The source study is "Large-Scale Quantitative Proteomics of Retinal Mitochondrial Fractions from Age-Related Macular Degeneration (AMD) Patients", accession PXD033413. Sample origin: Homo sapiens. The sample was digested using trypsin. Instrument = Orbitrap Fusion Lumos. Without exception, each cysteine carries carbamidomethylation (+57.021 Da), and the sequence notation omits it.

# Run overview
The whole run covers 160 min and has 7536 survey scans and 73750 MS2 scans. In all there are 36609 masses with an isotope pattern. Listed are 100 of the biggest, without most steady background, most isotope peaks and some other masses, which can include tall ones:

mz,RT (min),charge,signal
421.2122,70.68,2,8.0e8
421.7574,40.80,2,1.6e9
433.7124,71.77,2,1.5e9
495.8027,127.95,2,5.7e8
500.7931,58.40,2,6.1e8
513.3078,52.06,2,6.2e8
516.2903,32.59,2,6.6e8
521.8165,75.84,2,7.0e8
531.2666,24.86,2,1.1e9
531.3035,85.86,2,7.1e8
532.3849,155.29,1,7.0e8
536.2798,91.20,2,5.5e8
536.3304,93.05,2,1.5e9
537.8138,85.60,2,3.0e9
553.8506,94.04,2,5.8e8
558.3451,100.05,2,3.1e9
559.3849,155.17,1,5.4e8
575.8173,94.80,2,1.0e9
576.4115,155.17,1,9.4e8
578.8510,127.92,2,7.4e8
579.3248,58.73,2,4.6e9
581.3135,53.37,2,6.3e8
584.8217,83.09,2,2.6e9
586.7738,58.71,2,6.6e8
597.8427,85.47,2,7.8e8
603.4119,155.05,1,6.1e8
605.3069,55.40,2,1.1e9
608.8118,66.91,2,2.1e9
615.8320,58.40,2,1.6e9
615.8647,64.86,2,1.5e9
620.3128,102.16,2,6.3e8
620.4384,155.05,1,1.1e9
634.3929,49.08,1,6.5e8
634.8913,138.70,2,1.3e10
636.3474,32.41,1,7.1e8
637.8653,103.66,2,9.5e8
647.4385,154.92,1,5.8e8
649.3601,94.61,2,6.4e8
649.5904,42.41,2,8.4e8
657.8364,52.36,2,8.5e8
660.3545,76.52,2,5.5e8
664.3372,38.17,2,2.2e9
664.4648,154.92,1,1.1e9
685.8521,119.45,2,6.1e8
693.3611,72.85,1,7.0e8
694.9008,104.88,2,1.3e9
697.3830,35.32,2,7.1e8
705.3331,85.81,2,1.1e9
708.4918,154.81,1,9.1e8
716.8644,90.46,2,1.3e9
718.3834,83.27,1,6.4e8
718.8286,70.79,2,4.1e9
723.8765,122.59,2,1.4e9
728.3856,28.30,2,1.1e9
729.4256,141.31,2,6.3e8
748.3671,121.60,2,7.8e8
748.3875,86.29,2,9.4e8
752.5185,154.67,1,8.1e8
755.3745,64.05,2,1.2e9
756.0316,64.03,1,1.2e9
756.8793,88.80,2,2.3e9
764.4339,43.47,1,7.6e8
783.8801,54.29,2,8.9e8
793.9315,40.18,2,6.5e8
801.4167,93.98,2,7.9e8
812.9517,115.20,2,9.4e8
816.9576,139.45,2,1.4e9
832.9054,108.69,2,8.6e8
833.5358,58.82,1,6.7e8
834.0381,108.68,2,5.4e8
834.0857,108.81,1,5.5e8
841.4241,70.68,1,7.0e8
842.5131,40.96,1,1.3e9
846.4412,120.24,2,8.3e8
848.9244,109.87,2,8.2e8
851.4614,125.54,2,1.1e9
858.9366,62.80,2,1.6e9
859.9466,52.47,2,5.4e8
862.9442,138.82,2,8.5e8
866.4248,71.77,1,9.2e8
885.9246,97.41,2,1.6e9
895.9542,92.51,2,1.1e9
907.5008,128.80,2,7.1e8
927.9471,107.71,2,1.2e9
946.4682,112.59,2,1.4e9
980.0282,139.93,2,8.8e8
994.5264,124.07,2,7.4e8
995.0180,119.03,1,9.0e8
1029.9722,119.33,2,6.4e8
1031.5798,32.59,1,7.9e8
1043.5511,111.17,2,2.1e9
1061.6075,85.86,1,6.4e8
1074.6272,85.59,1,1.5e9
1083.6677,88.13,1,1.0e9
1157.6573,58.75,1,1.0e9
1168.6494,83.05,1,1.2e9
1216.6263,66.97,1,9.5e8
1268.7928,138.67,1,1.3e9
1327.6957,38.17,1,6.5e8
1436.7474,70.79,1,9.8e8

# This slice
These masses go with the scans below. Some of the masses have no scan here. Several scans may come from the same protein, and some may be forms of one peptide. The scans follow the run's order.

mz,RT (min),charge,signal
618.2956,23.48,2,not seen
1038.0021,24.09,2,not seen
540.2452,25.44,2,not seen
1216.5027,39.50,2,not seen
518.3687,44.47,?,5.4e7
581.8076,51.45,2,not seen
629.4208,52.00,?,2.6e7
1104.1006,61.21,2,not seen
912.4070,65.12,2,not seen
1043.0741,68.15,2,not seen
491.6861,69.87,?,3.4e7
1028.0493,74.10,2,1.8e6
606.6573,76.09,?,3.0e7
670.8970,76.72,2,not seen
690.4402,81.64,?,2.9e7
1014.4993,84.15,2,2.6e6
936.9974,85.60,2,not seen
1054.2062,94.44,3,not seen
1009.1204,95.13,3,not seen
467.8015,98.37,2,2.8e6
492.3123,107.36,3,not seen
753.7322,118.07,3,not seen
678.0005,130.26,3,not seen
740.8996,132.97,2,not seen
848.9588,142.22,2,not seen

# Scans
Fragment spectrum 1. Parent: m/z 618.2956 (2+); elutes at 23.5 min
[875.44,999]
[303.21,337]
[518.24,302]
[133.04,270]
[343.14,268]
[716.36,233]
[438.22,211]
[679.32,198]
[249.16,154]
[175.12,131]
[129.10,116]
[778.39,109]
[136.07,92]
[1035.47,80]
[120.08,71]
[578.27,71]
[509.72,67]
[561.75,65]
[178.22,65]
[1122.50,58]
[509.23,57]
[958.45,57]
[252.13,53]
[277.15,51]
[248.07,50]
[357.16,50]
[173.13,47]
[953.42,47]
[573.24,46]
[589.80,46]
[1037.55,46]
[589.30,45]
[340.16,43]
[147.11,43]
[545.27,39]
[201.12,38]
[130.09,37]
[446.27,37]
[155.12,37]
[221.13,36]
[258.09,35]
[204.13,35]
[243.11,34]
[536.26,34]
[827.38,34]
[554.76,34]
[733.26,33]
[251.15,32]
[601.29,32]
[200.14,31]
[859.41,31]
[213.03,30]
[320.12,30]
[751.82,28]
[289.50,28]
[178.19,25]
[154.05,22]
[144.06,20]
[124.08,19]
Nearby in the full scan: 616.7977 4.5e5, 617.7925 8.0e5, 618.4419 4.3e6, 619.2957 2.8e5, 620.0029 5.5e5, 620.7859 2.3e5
Ion assignments:
  175.12 y1
  303.21 y2
  578.27 y4
  679.32 y5
  340.16 y5^2
  778.39 y6
  875.44 y7
  438.22 y7^2
  1035.47 y8
  518.24 y8^2
  1122.50 y9
  561.75 y9^2
  201.12 b2
  509.23 y8-18^2
  509.72 y8-17^2
  343.14 b3-18
  173.13 a2
  248.07 SC internal
  258.09 CP internal
  357.16 CPV internal
  133.04 imm C(cam)
Proposed peptide: LSCPVTCDKR - secure, 99%

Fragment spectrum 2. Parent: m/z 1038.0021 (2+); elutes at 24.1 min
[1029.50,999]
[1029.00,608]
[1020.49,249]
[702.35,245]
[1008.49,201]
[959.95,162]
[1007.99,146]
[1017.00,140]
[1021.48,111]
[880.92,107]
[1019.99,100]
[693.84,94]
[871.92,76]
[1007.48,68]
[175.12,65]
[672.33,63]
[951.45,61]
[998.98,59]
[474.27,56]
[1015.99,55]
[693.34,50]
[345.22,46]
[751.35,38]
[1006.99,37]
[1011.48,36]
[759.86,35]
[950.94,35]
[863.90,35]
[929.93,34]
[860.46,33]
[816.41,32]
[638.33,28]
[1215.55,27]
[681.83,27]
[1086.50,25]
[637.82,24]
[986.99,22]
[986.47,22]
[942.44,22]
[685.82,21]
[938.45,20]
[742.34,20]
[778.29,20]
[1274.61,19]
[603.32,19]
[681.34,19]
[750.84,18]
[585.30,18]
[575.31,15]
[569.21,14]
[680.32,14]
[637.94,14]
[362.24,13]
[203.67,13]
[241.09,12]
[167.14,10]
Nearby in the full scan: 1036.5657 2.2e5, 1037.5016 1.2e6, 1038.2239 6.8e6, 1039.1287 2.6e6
Ion assignments: no assignments
Proposed peptide: unassigned

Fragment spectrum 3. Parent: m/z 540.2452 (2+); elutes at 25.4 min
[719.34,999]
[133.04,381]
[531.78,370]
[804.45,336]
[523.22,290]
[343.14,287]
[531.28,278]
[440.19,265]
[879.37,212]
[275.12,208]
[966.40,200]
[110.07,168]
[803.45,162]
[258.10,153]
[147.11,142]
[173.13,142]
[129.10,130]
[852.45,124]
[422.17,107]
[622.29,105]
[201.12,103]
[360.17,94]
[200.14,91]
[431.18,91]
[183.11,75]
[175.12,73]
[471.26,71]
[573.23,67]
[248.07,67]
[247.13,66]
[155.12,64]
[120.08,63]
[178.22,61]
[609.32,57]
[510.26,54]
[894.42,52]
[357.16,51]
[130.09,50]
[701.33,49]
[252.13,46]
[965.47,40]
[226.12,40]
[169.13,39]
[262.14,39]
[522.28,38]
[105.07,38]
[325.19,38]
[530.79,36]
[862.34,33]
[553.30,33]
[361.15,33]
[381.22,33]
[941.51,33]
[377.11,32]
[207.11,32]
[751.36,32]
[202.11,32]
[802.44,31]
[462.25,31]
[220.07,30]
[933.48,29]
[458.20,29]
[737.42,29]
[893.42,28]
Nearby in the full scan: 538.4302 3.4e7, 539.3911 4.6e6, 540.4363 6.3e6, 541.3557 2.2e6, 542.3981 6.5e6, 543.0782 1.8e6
Against scan 1, the neutral mass is about 156.10 Da lighter. The peaks in common include scan 1's b2. Shifted by that mass: that scan's y2 to 147.11 (y1 here), y4 to 422.17 (y3 here), y5 to 523.22 (y4 here), y6 to 622.29 (y5 here), y7 to 719.34 (y6 here).
Ion assignments:
  147.11 y1
  262.14 y2
  422.17 y3
  523.22 y4
  622.29 y5
  719.34 y6
  360.17 y6^2
  879.37 y7
  440.19 y7^2
  966.40 y8
  201.12 b2
  361.15 b3
  458.20 b4
  129.10 y1-18
  130.09 y1-17
  701.33 y6-18
  862.34 y7-17
  431.18 y7-18^2
  183.11 b2-18
  343.14 b3-18
  173.13 a2
  220.07 SC-28 internal
  248.07 SC internal
  357.16 CPV internal
  377.11 TCD internal
  573.23 PVTCD internal
  133.04 imm C(cam)
Proposed peptide: LSCPVTCDK - secure, 99%

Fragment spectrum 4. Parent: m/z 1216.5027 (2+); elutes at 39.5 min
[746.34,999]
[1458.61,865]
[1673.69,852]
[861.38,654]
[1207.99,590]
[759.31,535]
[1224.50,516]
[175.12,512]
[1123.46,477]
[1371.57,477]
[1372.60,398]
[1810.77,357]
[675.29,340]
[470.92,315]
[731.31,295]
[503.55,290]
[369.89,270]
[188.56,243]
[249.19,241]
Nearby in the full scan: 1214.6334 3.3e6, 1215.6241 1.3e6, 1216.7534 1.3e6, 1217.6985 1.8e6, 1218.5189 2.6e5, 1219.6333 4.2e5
Ion assignments:
  175.12 y1
  746.34 y6
  861.38 y7
  1123.46 y9
  1224.50 y10
  1371.57 y11
  1458.61 y12
  1673.69 y14
  1810.77 y15
  759.31 b6
  731.31 a6
  1207.99 p-17^2
Proposed peptide: SYNQEHSQSFTFDDAQQEDR - probable, 90%

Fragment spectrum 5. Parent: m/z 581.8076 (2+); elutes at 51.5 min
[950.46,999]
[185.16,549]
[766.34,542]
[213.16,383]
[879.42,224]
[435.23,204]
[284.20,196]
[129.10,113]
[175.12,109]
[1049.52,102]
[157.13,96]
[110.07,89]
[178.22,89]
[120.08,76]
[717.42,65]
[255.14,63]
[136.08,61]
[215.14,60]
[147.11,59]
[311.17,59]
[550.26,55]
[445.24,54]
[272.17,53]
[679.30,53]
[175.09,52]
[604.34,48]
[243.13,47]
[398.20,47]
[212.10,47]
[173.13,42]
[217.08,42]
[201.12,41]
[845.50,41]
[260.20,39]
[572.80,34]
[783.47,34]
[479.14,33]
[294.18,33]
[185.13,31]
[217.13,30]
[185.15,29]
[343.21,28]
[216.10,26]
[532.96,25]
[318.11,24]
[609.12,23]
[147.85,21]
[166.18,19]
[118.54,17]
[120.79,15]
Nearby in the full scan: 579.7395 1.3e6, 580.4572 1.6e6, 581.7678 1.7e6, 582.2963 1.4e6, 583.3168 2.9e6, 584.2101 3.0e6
Ion assignments:
  175.12 y1
  272.17 y2
  435.23 y3
  550.26 y4
  679.30 y5
  766.34 y6
  879.42 y7
  950.46 y8
  1049.52 y9
  213.16 b2
  284.20 b3
  255.14 y2-17
  185.16 a2
  157.13 AI-28 internal
  173.13 IS-28 internal
  185.13 AI internal
  201.12 IS internal
  136.08 imm Y
Proposed peptide: IVAISEDYPR - secure, 99%

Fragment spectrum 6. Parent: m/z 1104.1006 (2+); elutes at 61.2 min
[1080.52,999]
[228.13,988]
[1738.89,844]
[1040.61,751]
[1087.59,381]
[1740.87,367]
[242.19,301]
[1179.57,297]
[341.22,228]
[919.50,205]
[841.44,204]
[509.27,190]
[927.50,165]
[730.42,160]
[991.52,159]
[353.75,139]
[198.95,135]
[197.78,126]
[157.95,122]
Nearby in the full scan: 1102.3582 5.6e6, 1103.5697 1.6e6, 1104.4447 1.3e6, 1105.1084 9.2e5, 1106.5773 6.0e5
Ion assignments:
  1080.52 y9
  1179.57 y10
  1738.89 y15
  228.13 b2
  341.22 b3
  242.19 LK internal
Proposed peptide: INLKPSYLVVPQTGFHHEK - probable, 90%

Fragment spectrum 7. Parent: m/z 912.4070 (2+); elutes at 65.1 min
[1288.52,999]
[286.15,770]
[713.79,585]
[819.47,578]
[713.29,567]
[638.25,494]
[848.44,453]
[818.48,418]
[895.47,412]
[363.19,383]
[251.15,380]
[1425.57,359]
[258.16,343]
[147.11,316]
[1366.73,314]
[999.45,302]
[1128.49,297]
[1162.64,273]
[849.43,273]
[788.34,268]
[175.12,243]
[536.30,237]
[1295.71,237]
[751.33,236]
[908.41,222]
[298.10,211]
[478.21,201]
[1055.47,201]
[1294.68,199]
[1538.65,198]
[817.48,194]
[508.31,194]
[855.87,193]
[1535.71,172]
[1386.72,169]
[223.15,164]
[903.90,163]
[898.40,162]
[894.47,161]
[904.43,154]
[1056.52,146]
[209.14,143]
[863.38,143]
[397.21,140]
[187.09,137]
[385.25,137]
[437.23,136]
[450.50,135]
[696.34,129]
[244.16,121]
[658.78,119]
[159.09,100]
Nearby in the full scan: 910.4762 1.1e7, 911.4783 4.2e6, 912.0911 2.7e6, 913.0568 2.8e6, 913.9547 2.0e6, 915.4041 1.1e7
Ion assignments:
  147.11 y1
  363.19 y3
  478.21 y4
  638.25 y5
  751.33 y6
  898.40 y7
  999.45 y8
  1128.49 y9
  1288.52 y10
  1425.57 y11
  713.29 y11^2
  1538.65 y12
  286.15 b2
  536.30 b4
  696.34 b5
  908.41 b7-18
  1055.47 b8-18
  258.16 a2
  903.90 p-17^2
  223.15 LH-28 internal
  251.15 LH internal
  298.10 HC internal
  437.23 WLH internal
  159.09 imm W
  713.79 y11^2 iso1
Proposed peptide: VWLHCETFICDSEK - secure, 99%

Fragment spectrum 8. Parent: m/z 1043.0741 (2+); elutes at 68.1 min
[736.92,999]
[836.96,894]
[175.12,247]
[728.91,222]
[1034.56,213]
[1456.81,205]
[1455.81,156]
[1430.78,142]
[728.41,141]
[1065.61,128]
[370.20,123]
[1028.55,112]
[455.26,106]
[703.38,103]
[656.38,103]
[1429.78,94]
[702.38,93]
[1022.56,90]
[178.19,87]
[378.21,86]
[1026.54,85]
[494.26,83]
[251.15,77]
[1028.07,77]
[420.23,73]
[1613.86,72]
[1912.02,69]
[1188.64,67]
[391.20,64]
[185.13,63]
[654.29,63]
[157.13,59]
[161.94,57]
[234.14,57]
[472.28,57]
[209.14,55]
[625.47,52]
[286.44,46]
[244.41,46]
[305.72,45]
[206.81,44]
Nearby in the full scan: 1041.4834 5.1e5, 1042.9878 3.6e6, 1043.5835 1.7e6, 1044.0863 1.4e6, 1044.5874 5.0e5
Ion assignments:
  175.12 y1
  472.28 y4
  656.38 y6
  1065.61 y10
  736.92 y14^2
  836.96 y16^2
  185.13 b2
  1188.64 b12
  1429.78 b14
  1613.86 b16
  455.26 y4-17
  1455.81 y14-17
  728.41 y14-17^2
  157.13 a2
  1034.56 p-17^2
  728.91 y14-17^2 iso1
  1430.78 b14 iso1
  1456.81 y14-17 iso1
Proposed peptide: AILDAEPGPRPALQPSPSIR - probable, 90%

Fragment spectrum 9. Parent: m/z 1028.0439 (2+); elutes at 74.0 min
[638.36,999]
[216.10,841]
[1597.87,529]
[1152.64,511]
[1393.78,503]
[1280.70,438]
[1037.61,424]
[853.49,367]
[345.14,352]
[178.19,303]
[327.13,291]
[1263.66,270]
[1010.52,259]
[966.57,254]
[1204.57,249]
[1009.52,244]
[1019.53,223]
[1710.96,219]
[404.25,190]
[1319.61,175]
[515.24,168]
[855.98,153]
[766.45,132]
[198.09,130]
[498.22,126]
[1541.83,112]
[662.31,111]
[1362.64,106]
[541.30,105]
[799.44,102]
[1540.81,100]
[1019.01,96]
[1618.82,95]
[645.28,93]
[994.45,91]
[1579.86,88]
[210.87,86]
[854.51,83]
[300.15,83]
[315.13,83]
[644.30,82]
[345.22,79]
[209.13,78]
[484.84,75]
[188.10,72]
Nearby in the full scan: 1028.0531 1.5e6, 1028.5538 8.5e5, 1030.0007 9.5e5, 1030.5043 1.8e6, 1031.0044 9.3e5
Ion assignments:
  404.25 y4
  541.30 y5
  638.36 y6
  766.45 y7
  853.49 y8
  966.57 y9
  1037.61 y10
  1152.64 y11
  1280.70 y12
  1393.78 y13
  1597.87 y15
  799.44 y15^2
  1710.96 y16
  855.98 y16^2
  216.10 b2
  345.14 b3
  515.24 b5
  662.31 b6
  1263.66 y12-17
  1579.86 y15-18
  198.09 b2-18
  327.13 b3-18
  498.22 b5-17
  644.30 b6-18
  645.28 b6-17
  188.10 a2
  1019.53 p-17^2
  300.15 EIG internal
  315.13 QDA internal
Proposed peptide: NTEIGFLQDALSKPHGTVK - secure, 99%

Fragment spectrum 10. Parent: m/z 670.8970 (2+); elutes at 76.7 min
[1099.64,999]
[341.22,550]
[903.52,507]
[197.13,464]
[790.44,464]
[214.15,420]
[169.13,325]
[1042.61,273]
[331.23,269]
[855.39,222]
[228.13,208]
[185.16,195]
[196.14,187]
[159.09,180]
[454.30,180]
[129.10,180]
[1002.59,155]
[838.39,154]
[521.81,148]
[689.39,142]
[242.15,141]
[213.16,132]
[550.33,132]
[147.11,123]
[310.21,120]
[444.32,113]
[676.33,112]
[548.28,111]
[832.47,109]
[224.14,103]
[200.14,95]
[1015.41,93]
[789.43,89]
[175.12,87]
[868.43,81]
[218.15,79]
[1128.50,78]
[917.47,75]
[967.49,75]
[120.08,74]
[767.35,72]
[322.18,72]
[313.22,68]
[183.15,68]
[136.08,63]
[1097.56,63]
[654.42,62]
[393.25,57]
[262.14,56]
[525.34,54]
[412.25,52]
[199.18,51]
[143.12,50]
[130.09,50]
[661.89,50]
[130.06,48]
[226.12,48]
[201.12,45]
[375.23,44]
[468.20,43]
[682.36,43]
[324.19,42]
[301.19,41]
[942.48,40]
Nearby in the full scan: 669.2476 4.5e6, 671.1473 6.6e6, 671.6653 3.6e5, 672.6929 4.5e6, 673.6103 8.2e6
Ion assignments:
  175.12 y1
  689.39 y6
  790.44 y7
  903.52 y8
  1002.59 y9
  1099.64 y10
  550.33 y10^2
  242.15 b2
  224.14 b2-18
  322.18 b3-17
  214.15 a2
  661.89 p-18^2
  310.21 LPV internal
Proposed peptide: QLPVITSNTIVR - secure, 99%

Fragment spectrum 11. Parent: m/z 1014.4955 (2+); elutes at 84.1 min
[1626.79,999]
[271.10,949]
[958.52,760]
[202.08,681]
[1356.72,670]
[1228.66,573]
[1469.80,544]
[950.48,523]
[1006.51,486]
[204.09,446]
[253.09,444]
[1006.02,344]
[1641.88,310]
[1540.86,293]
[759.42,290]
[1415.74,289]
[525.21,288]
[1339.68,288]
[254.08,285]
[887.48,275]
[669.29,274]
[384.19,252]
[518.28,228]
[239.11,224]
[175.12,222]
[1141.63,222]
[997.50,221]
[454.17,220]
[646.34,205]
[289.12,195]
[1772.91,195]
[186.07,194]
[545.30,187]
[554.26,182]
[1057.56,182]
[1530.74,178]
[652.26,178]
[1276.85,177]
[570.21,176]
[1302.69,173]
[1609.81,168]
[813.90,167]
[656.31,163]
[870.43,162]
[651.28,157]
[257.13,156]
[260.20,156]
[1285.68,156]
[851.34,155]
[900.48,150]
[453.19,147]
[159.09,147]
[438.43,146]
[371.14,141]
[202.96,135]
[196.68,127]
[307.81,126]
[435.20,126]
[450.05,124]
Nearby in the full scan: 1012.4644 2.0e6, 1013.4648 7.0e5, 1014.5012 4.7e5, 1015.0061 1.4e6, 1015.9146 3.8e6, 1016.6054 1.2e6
Ion assignments:
  260.20 y2
  518.28 y4
  646.34 y5
  759.42 y6
  887.48 y7
  958.52 y8
  1285.68 y11
  1626.79 y14
  813.90 y14^2
  870.43 y15^2
  202.08 b2
  289.12 b3
  271.10 b3-18
  384.19 b4-18
  570.21 PDENN internal
Proposed peptide: NSSLPDENNVAQLQEELK - secure, 99%

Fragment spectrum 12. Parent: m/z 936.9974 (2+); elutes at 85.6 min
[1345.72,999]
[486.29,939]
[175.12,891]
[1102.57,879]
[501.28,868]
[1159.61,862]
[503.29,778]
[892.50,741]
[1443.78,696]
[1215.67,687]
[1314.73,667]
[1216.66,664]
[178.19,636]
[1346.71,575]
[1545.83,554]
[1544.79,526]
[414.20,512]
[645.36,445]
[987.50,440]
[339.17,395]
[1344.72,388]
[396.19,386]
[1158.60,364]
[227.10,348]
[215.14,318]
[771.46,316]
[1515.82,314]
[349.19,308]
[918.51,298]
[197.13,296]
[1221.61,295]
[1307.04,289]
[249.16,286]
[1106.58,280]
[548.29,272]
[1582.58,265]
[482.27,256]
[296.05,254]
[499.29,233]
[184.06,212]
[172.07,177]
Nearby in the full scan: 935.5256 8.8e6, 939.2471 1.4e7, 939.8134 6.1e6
Ion assignments:
  175.12 y1
  771.46 y6
  1102.57 y9
  1215.67 y10
  1314.73 y11
  1443.78 y12
  1544.79 y13
  987.50 b9
Proposed peptide: AEKTEVLSEDLLQIER - secure, 99%

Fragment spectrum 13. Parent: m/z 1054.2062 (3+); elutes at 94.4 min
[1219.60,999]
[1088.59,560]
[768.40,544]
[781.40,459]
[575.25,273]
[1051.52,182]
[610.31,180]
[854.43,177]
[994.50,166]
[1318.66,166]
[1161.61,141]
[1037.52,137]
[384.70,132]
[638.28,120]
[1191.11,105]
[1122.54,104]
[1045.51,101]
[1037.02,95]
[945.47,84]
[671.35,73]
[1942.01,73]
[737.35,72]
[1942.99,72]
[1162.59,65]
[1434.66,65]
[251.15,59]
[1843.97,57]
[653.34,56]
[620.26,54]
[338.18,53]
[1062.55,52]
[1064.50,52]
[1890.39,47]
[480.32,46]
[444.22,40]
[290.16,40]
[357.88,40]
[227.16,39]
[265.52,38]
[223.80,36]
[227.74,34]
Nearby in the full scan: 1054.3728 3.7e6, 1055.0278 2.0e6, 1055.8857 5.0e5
Ion assignments:
  671.35 y6
  768.40 y7
  384.70 y7^2
  994.50 y9
  1051.52 y10
  1122.54 y11
  1219.60 y12
  610.31 y12^2
  1318.66 y13
  1037.02 y21^2
  251.15 b2
  338.18 b3
  653.34 b6
  781.40 b7
  1088.59 b10
  1942.01 b19
  444.22 PAFQ internal
  1037.52 y21^2 iso1
Proposed peptide: HISPAFQPPLPPTDGSTVVPAGPEPPPQSSR - probable, 90%

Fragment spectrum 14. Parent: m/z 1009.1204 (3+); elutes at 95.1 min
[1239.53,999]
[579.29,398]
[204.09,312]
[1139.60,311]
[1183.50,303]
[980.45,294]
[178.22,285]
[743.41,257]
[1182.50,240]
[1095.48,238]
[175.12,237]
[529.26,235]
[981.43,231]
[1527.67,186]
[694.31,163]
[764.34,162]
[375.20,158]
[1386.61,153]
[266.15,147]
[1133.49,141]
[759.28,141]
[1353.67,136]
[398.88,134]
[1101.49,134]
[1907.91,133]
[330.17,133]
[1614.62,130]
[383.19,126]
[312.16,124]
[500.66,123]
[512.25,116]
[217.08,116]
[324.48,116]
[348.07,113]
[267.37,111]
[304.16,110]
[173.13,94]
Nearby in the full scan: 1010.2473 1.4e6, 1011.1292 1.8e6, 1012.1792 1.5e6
Ion assignments:
  175.12 y1
  304.16 y2
  375.20 y3
  579.29 y5
  980.45 y9
  1095.48 y10
  1182.50 y11
  1239.53 y12
  217.08 b2
  330.17 b3
  529.26 b5
  1386.61 b14
  312.16 b3-18
  383.19 b4-18
  1183.50 y11 iso1
Proposed peptide: ESLAQGPDAATTDELSSLGSDSEANGFAER - probable, 90%

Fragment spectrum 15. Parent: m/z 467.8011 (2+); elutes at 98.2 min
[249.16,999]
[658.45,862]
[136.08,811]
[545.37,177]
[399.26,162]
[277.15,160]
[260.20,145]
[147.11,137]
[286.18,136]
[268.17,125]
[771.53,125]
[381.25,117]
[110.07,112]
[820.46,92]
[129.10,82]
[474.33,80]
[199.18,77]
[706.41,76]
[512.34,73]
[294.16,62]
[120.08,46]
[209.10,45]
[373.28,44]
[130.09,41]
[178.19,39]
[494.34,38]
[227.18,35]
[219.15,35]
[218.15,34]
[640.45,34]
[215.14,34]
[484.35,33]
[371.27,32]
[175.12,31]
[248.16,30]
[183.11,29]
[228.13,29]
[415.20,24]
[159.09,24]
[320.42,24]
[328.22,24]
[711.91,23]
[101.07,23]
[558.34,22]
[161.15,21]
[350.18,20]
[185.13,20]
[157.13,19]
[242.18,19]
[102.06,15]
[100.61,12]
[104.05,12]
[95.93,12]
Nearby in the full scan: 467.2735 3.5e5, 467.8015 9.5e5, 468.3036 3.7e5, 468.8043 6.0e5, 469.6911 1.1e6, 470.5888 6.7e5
Ion assignments:
  147.11 y1
  260.20 y2
  373.28 y3
  474.33 y4
  545.37 y5
  658.45 y6
  771.53 y7
  277.15 b2
  129.10 y1-18
  130.09 y1-17
  242.18 y2-18
  249.16 a2
  157.13 LA-28 internal
  185.13 LA internal
  199.18 IL-28 internal
  215.14 TL internal
  227.18 IL internal
  268.17 LAT-18 internal
  286.18 LAT internal
  328.22 TLL internal
  399.26 ILAT internal
  136.08 imm Y
Proposed peptide: YILATLLK - secure, 99%

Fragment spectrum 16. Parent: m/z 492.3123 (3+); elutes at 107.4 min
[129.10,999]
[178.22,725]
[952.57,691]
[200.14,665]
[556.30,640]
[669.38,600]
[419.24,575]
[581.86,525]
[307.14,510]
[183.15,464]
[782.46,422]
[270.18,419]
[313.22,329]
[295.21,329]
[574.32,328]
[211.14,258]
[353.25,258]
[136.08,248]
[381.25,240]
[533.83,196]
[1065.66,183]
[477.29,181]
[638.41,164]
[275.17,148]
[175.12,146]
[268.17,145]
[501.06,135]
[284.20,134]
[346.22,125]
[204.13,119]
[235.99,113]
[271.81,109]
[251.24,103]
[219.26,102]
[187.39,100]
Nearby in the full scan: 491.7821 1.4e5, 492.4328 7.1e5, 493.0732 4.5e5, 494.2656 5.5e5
Ion assignments:
  175.12 y1
  419.24 y3
  556.30 y4
  669.38 y5
  782.46 y6
  952.57 y8
  1065.66 y9
  581.86 y10^2
  638.41 y11^2
  200.14 b2
  313.22 b3
  295.21 b3-18
  183.15 LP-28 internal
  211.14 LP internal
  284.20 LGL internal
  381.25 LPLG internal
Proposed peptide: AKLPLGLLLHPFR - secure, 99%

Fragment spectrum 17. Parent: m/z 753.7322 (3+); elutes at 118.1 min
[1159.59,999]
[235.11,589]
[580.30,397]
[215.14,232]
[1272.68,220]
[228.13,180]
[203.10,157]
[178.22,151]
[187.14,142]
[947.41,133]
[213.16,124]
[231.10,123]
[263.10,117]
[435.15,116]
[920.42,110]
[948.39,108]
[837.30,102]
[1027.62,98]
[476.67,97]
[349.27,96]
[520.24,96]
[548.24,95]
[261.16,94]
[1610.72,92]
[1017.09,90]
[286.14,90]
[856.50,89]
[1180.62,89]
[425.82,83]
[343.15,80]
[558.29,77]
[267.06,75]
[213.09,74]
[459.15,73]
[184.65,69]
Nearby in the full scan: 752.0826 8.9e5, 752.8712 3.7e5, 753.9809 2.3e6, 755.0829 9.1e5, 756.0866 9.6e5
Ion assignments:
  1159.59 y11
  580.30 y11^2
  1272.68 y12
  856.50 y16^2
  263.10 b2
  435.15 b4
  548.24 b5
  1180.62 b11-17
  235.11 a2
  520.24 a5
  213.16 LV internal
  228.13 VQ internal
  286.14 DGL internal
Proposed peptide: DFDGLVQVIIPQDESAASVKK - probable, 90%

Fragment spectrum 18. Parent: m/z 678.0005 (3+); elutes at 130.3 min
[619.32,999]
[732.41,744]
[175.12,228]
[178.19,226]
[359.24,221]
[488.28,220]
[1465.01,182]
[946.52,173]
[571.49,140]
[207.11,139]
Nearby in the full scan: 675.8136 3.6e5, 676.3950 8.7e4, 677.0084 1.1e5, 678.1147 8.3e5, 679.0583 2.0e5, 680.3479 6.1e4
Ion assignments:
  175.12 y1
  359.24 y3
  488.28 y4
  619.32 y5
  732.41 y6
Proposed peptide: AVAEAVETGEEDVIMEALR - probable, 90%

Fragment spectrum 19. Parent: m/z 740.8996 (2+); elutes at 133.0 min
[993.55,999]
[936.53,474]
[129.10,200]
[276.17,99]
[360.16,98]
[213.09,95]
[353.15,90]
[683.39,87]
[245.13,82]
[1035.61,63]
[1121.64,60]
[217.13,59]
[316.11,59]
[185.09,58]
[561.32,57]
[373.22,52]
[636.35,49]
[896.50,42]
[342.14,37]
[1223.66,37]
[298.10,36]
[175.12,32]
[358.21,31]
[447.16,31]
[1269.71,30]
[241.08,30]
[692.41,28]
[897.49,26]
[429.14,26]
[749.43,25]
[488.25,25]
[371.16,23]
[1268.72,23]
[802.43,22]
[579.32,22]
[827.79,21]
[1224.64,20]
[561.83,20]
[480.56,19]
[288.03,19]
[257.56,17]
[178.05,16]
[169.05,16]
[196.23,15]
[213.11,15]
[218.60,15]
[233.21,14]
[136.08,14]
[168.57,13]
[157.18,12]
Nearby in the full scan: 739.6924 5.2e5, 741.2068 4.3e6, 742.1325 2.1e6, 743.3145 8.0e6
Ion assignments:
  175.12 y1
  276.17 y2
  1121.64 y8
  561.32 y8^2
  245.13 b2
  360.16 b3
  342.14 b3-18
  217.13 a2
Proposed peptide: IMDWRPRHLTR - probable, 90%
Probably co-isolated: EEGMVPFIFVGTR [z=2] - b3 316.11, b4 447.16, y5 579.32, y8 936.53, y11 1223.66

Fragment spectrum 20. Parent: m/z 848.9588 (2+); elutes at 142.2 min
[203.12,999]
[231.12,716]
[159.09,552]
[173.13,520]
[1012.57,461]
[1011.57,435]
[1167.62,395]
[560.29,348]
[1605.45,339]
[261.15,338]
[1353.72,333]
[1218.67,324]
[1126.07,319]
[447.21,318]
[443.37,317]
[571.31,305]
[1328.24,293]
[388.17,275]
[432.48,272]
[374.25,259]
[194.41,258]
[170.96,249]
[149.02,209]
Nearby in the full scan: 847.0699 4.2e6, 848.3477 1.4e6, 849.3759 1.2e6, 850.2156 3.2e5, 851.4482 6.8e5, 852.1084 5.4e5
Ion assignments:
  261.15 y2
  374.25 y3
  1167.62 y9
  1353.72 y11
  231.12 b2
  203.12 a2
  560.29 PYWL internal
  159.09 imm W
Proposed peptide: MVLSVFSPYWLINK - probable, 90%

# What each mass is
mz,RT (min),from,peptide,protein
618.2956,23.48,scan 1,LSCPVTCDKR,TECTB
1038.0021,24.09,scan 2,unlabelled,-
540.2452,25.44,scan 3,LSCPVTCDK,TECTB
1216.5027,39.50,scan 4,SYNQEHSQSFTFDDAQQEDR,RIC8A
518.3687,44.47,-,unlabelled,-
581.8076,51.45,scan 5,IVAISEDYPR,DSG2
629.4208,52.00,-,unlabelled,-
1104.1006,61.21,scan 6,INLKPSYLVVPQTGFHHEK,VPS13C
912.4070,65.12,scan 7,VWLHCETFICDSEK,TECTB
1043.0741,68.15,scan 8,AILDAEPGPRPALQPSPSIR,TBC1D10A
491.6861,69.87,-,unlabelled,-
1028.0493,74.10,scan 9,NTEIGFLQDALSKPHGTVK,DARS2
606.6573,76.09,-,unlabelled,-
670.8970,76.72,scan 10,QLPVITSNTIVR,SEC24B
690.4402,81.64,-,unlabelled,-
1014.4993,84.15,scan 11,NSSLPDENNVAQLQEELK,EVI5L
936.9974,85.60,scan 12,AEKTEVLSEDLLQIER,ARHGAP17
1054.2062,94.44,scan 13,HISPAFQPPLPPTDGSTVVPAGPEPPPQSSR,ARHGAP17
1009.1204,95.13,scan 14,ESLAQGPDAATTDELSSLGSDSEANGFAER,TBC1D10A
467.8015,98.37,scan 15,YILATLLK,DARS2
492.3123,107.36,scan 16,AKLPLGLLLHPFR,SEC24B
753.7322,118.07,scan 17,DFDGLVQVIIPQDESAASVKK,DARS2
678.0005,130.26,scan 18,AVAEAVETGEEDVIMEALR,RIC8A
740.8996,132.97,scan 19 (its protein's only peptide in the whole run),IMDWRPRHLTR,CC2D2A (rests on one peptide)
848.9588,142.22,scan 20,MVLSVFSPYWLINK,VPS13C

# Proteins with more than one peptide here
- Scans 1, 3 and 7: 3 peptides of Beta-tectorin (TECTB, Q96PL2). These scans cover residues 260-283 of its 329 residues.
- Scans 4 and 18: 2 peptides of Chaperone Ric-8A (RIC8A, Q9NPQ8). These scans cover residues 5-43 of its 531 residues.
- Scans 6 and 20: 2 peptides of Intermembrane lipid transfer protein VPS13C (VPS13C, Q709C8). These scans cover residues 692-710 and 2764-2777 of its 3753 residues.
- Scans 8 and 14: 2 peptides of TBC1 domain family member 10A (TBC1D10A, Q9BXI6). These scans cover residues 24-53 and 392-411 of its 508 residues.
- Scans 9, 15 and 17: 3 peptides of Aspartate--tRNA ligase, mitochondrial (DARS2, Q6PI48). These scans cover residues 85-105, 350-368 and 551-558 of its 645 residues.
- Scans 10 and 16: 2 peptides of Protein transport protein Sec24B (SEC24B, O95487). These scans cover residues 577-589 and 593-604 of its 1268 residues.
- Scans 12 and 13: 2 peptides of Rho GTPase-activating protein 17 (ARHGAP17, Q68EM7). These scans cover residues 19-34 and 518-548 of its 881 residues.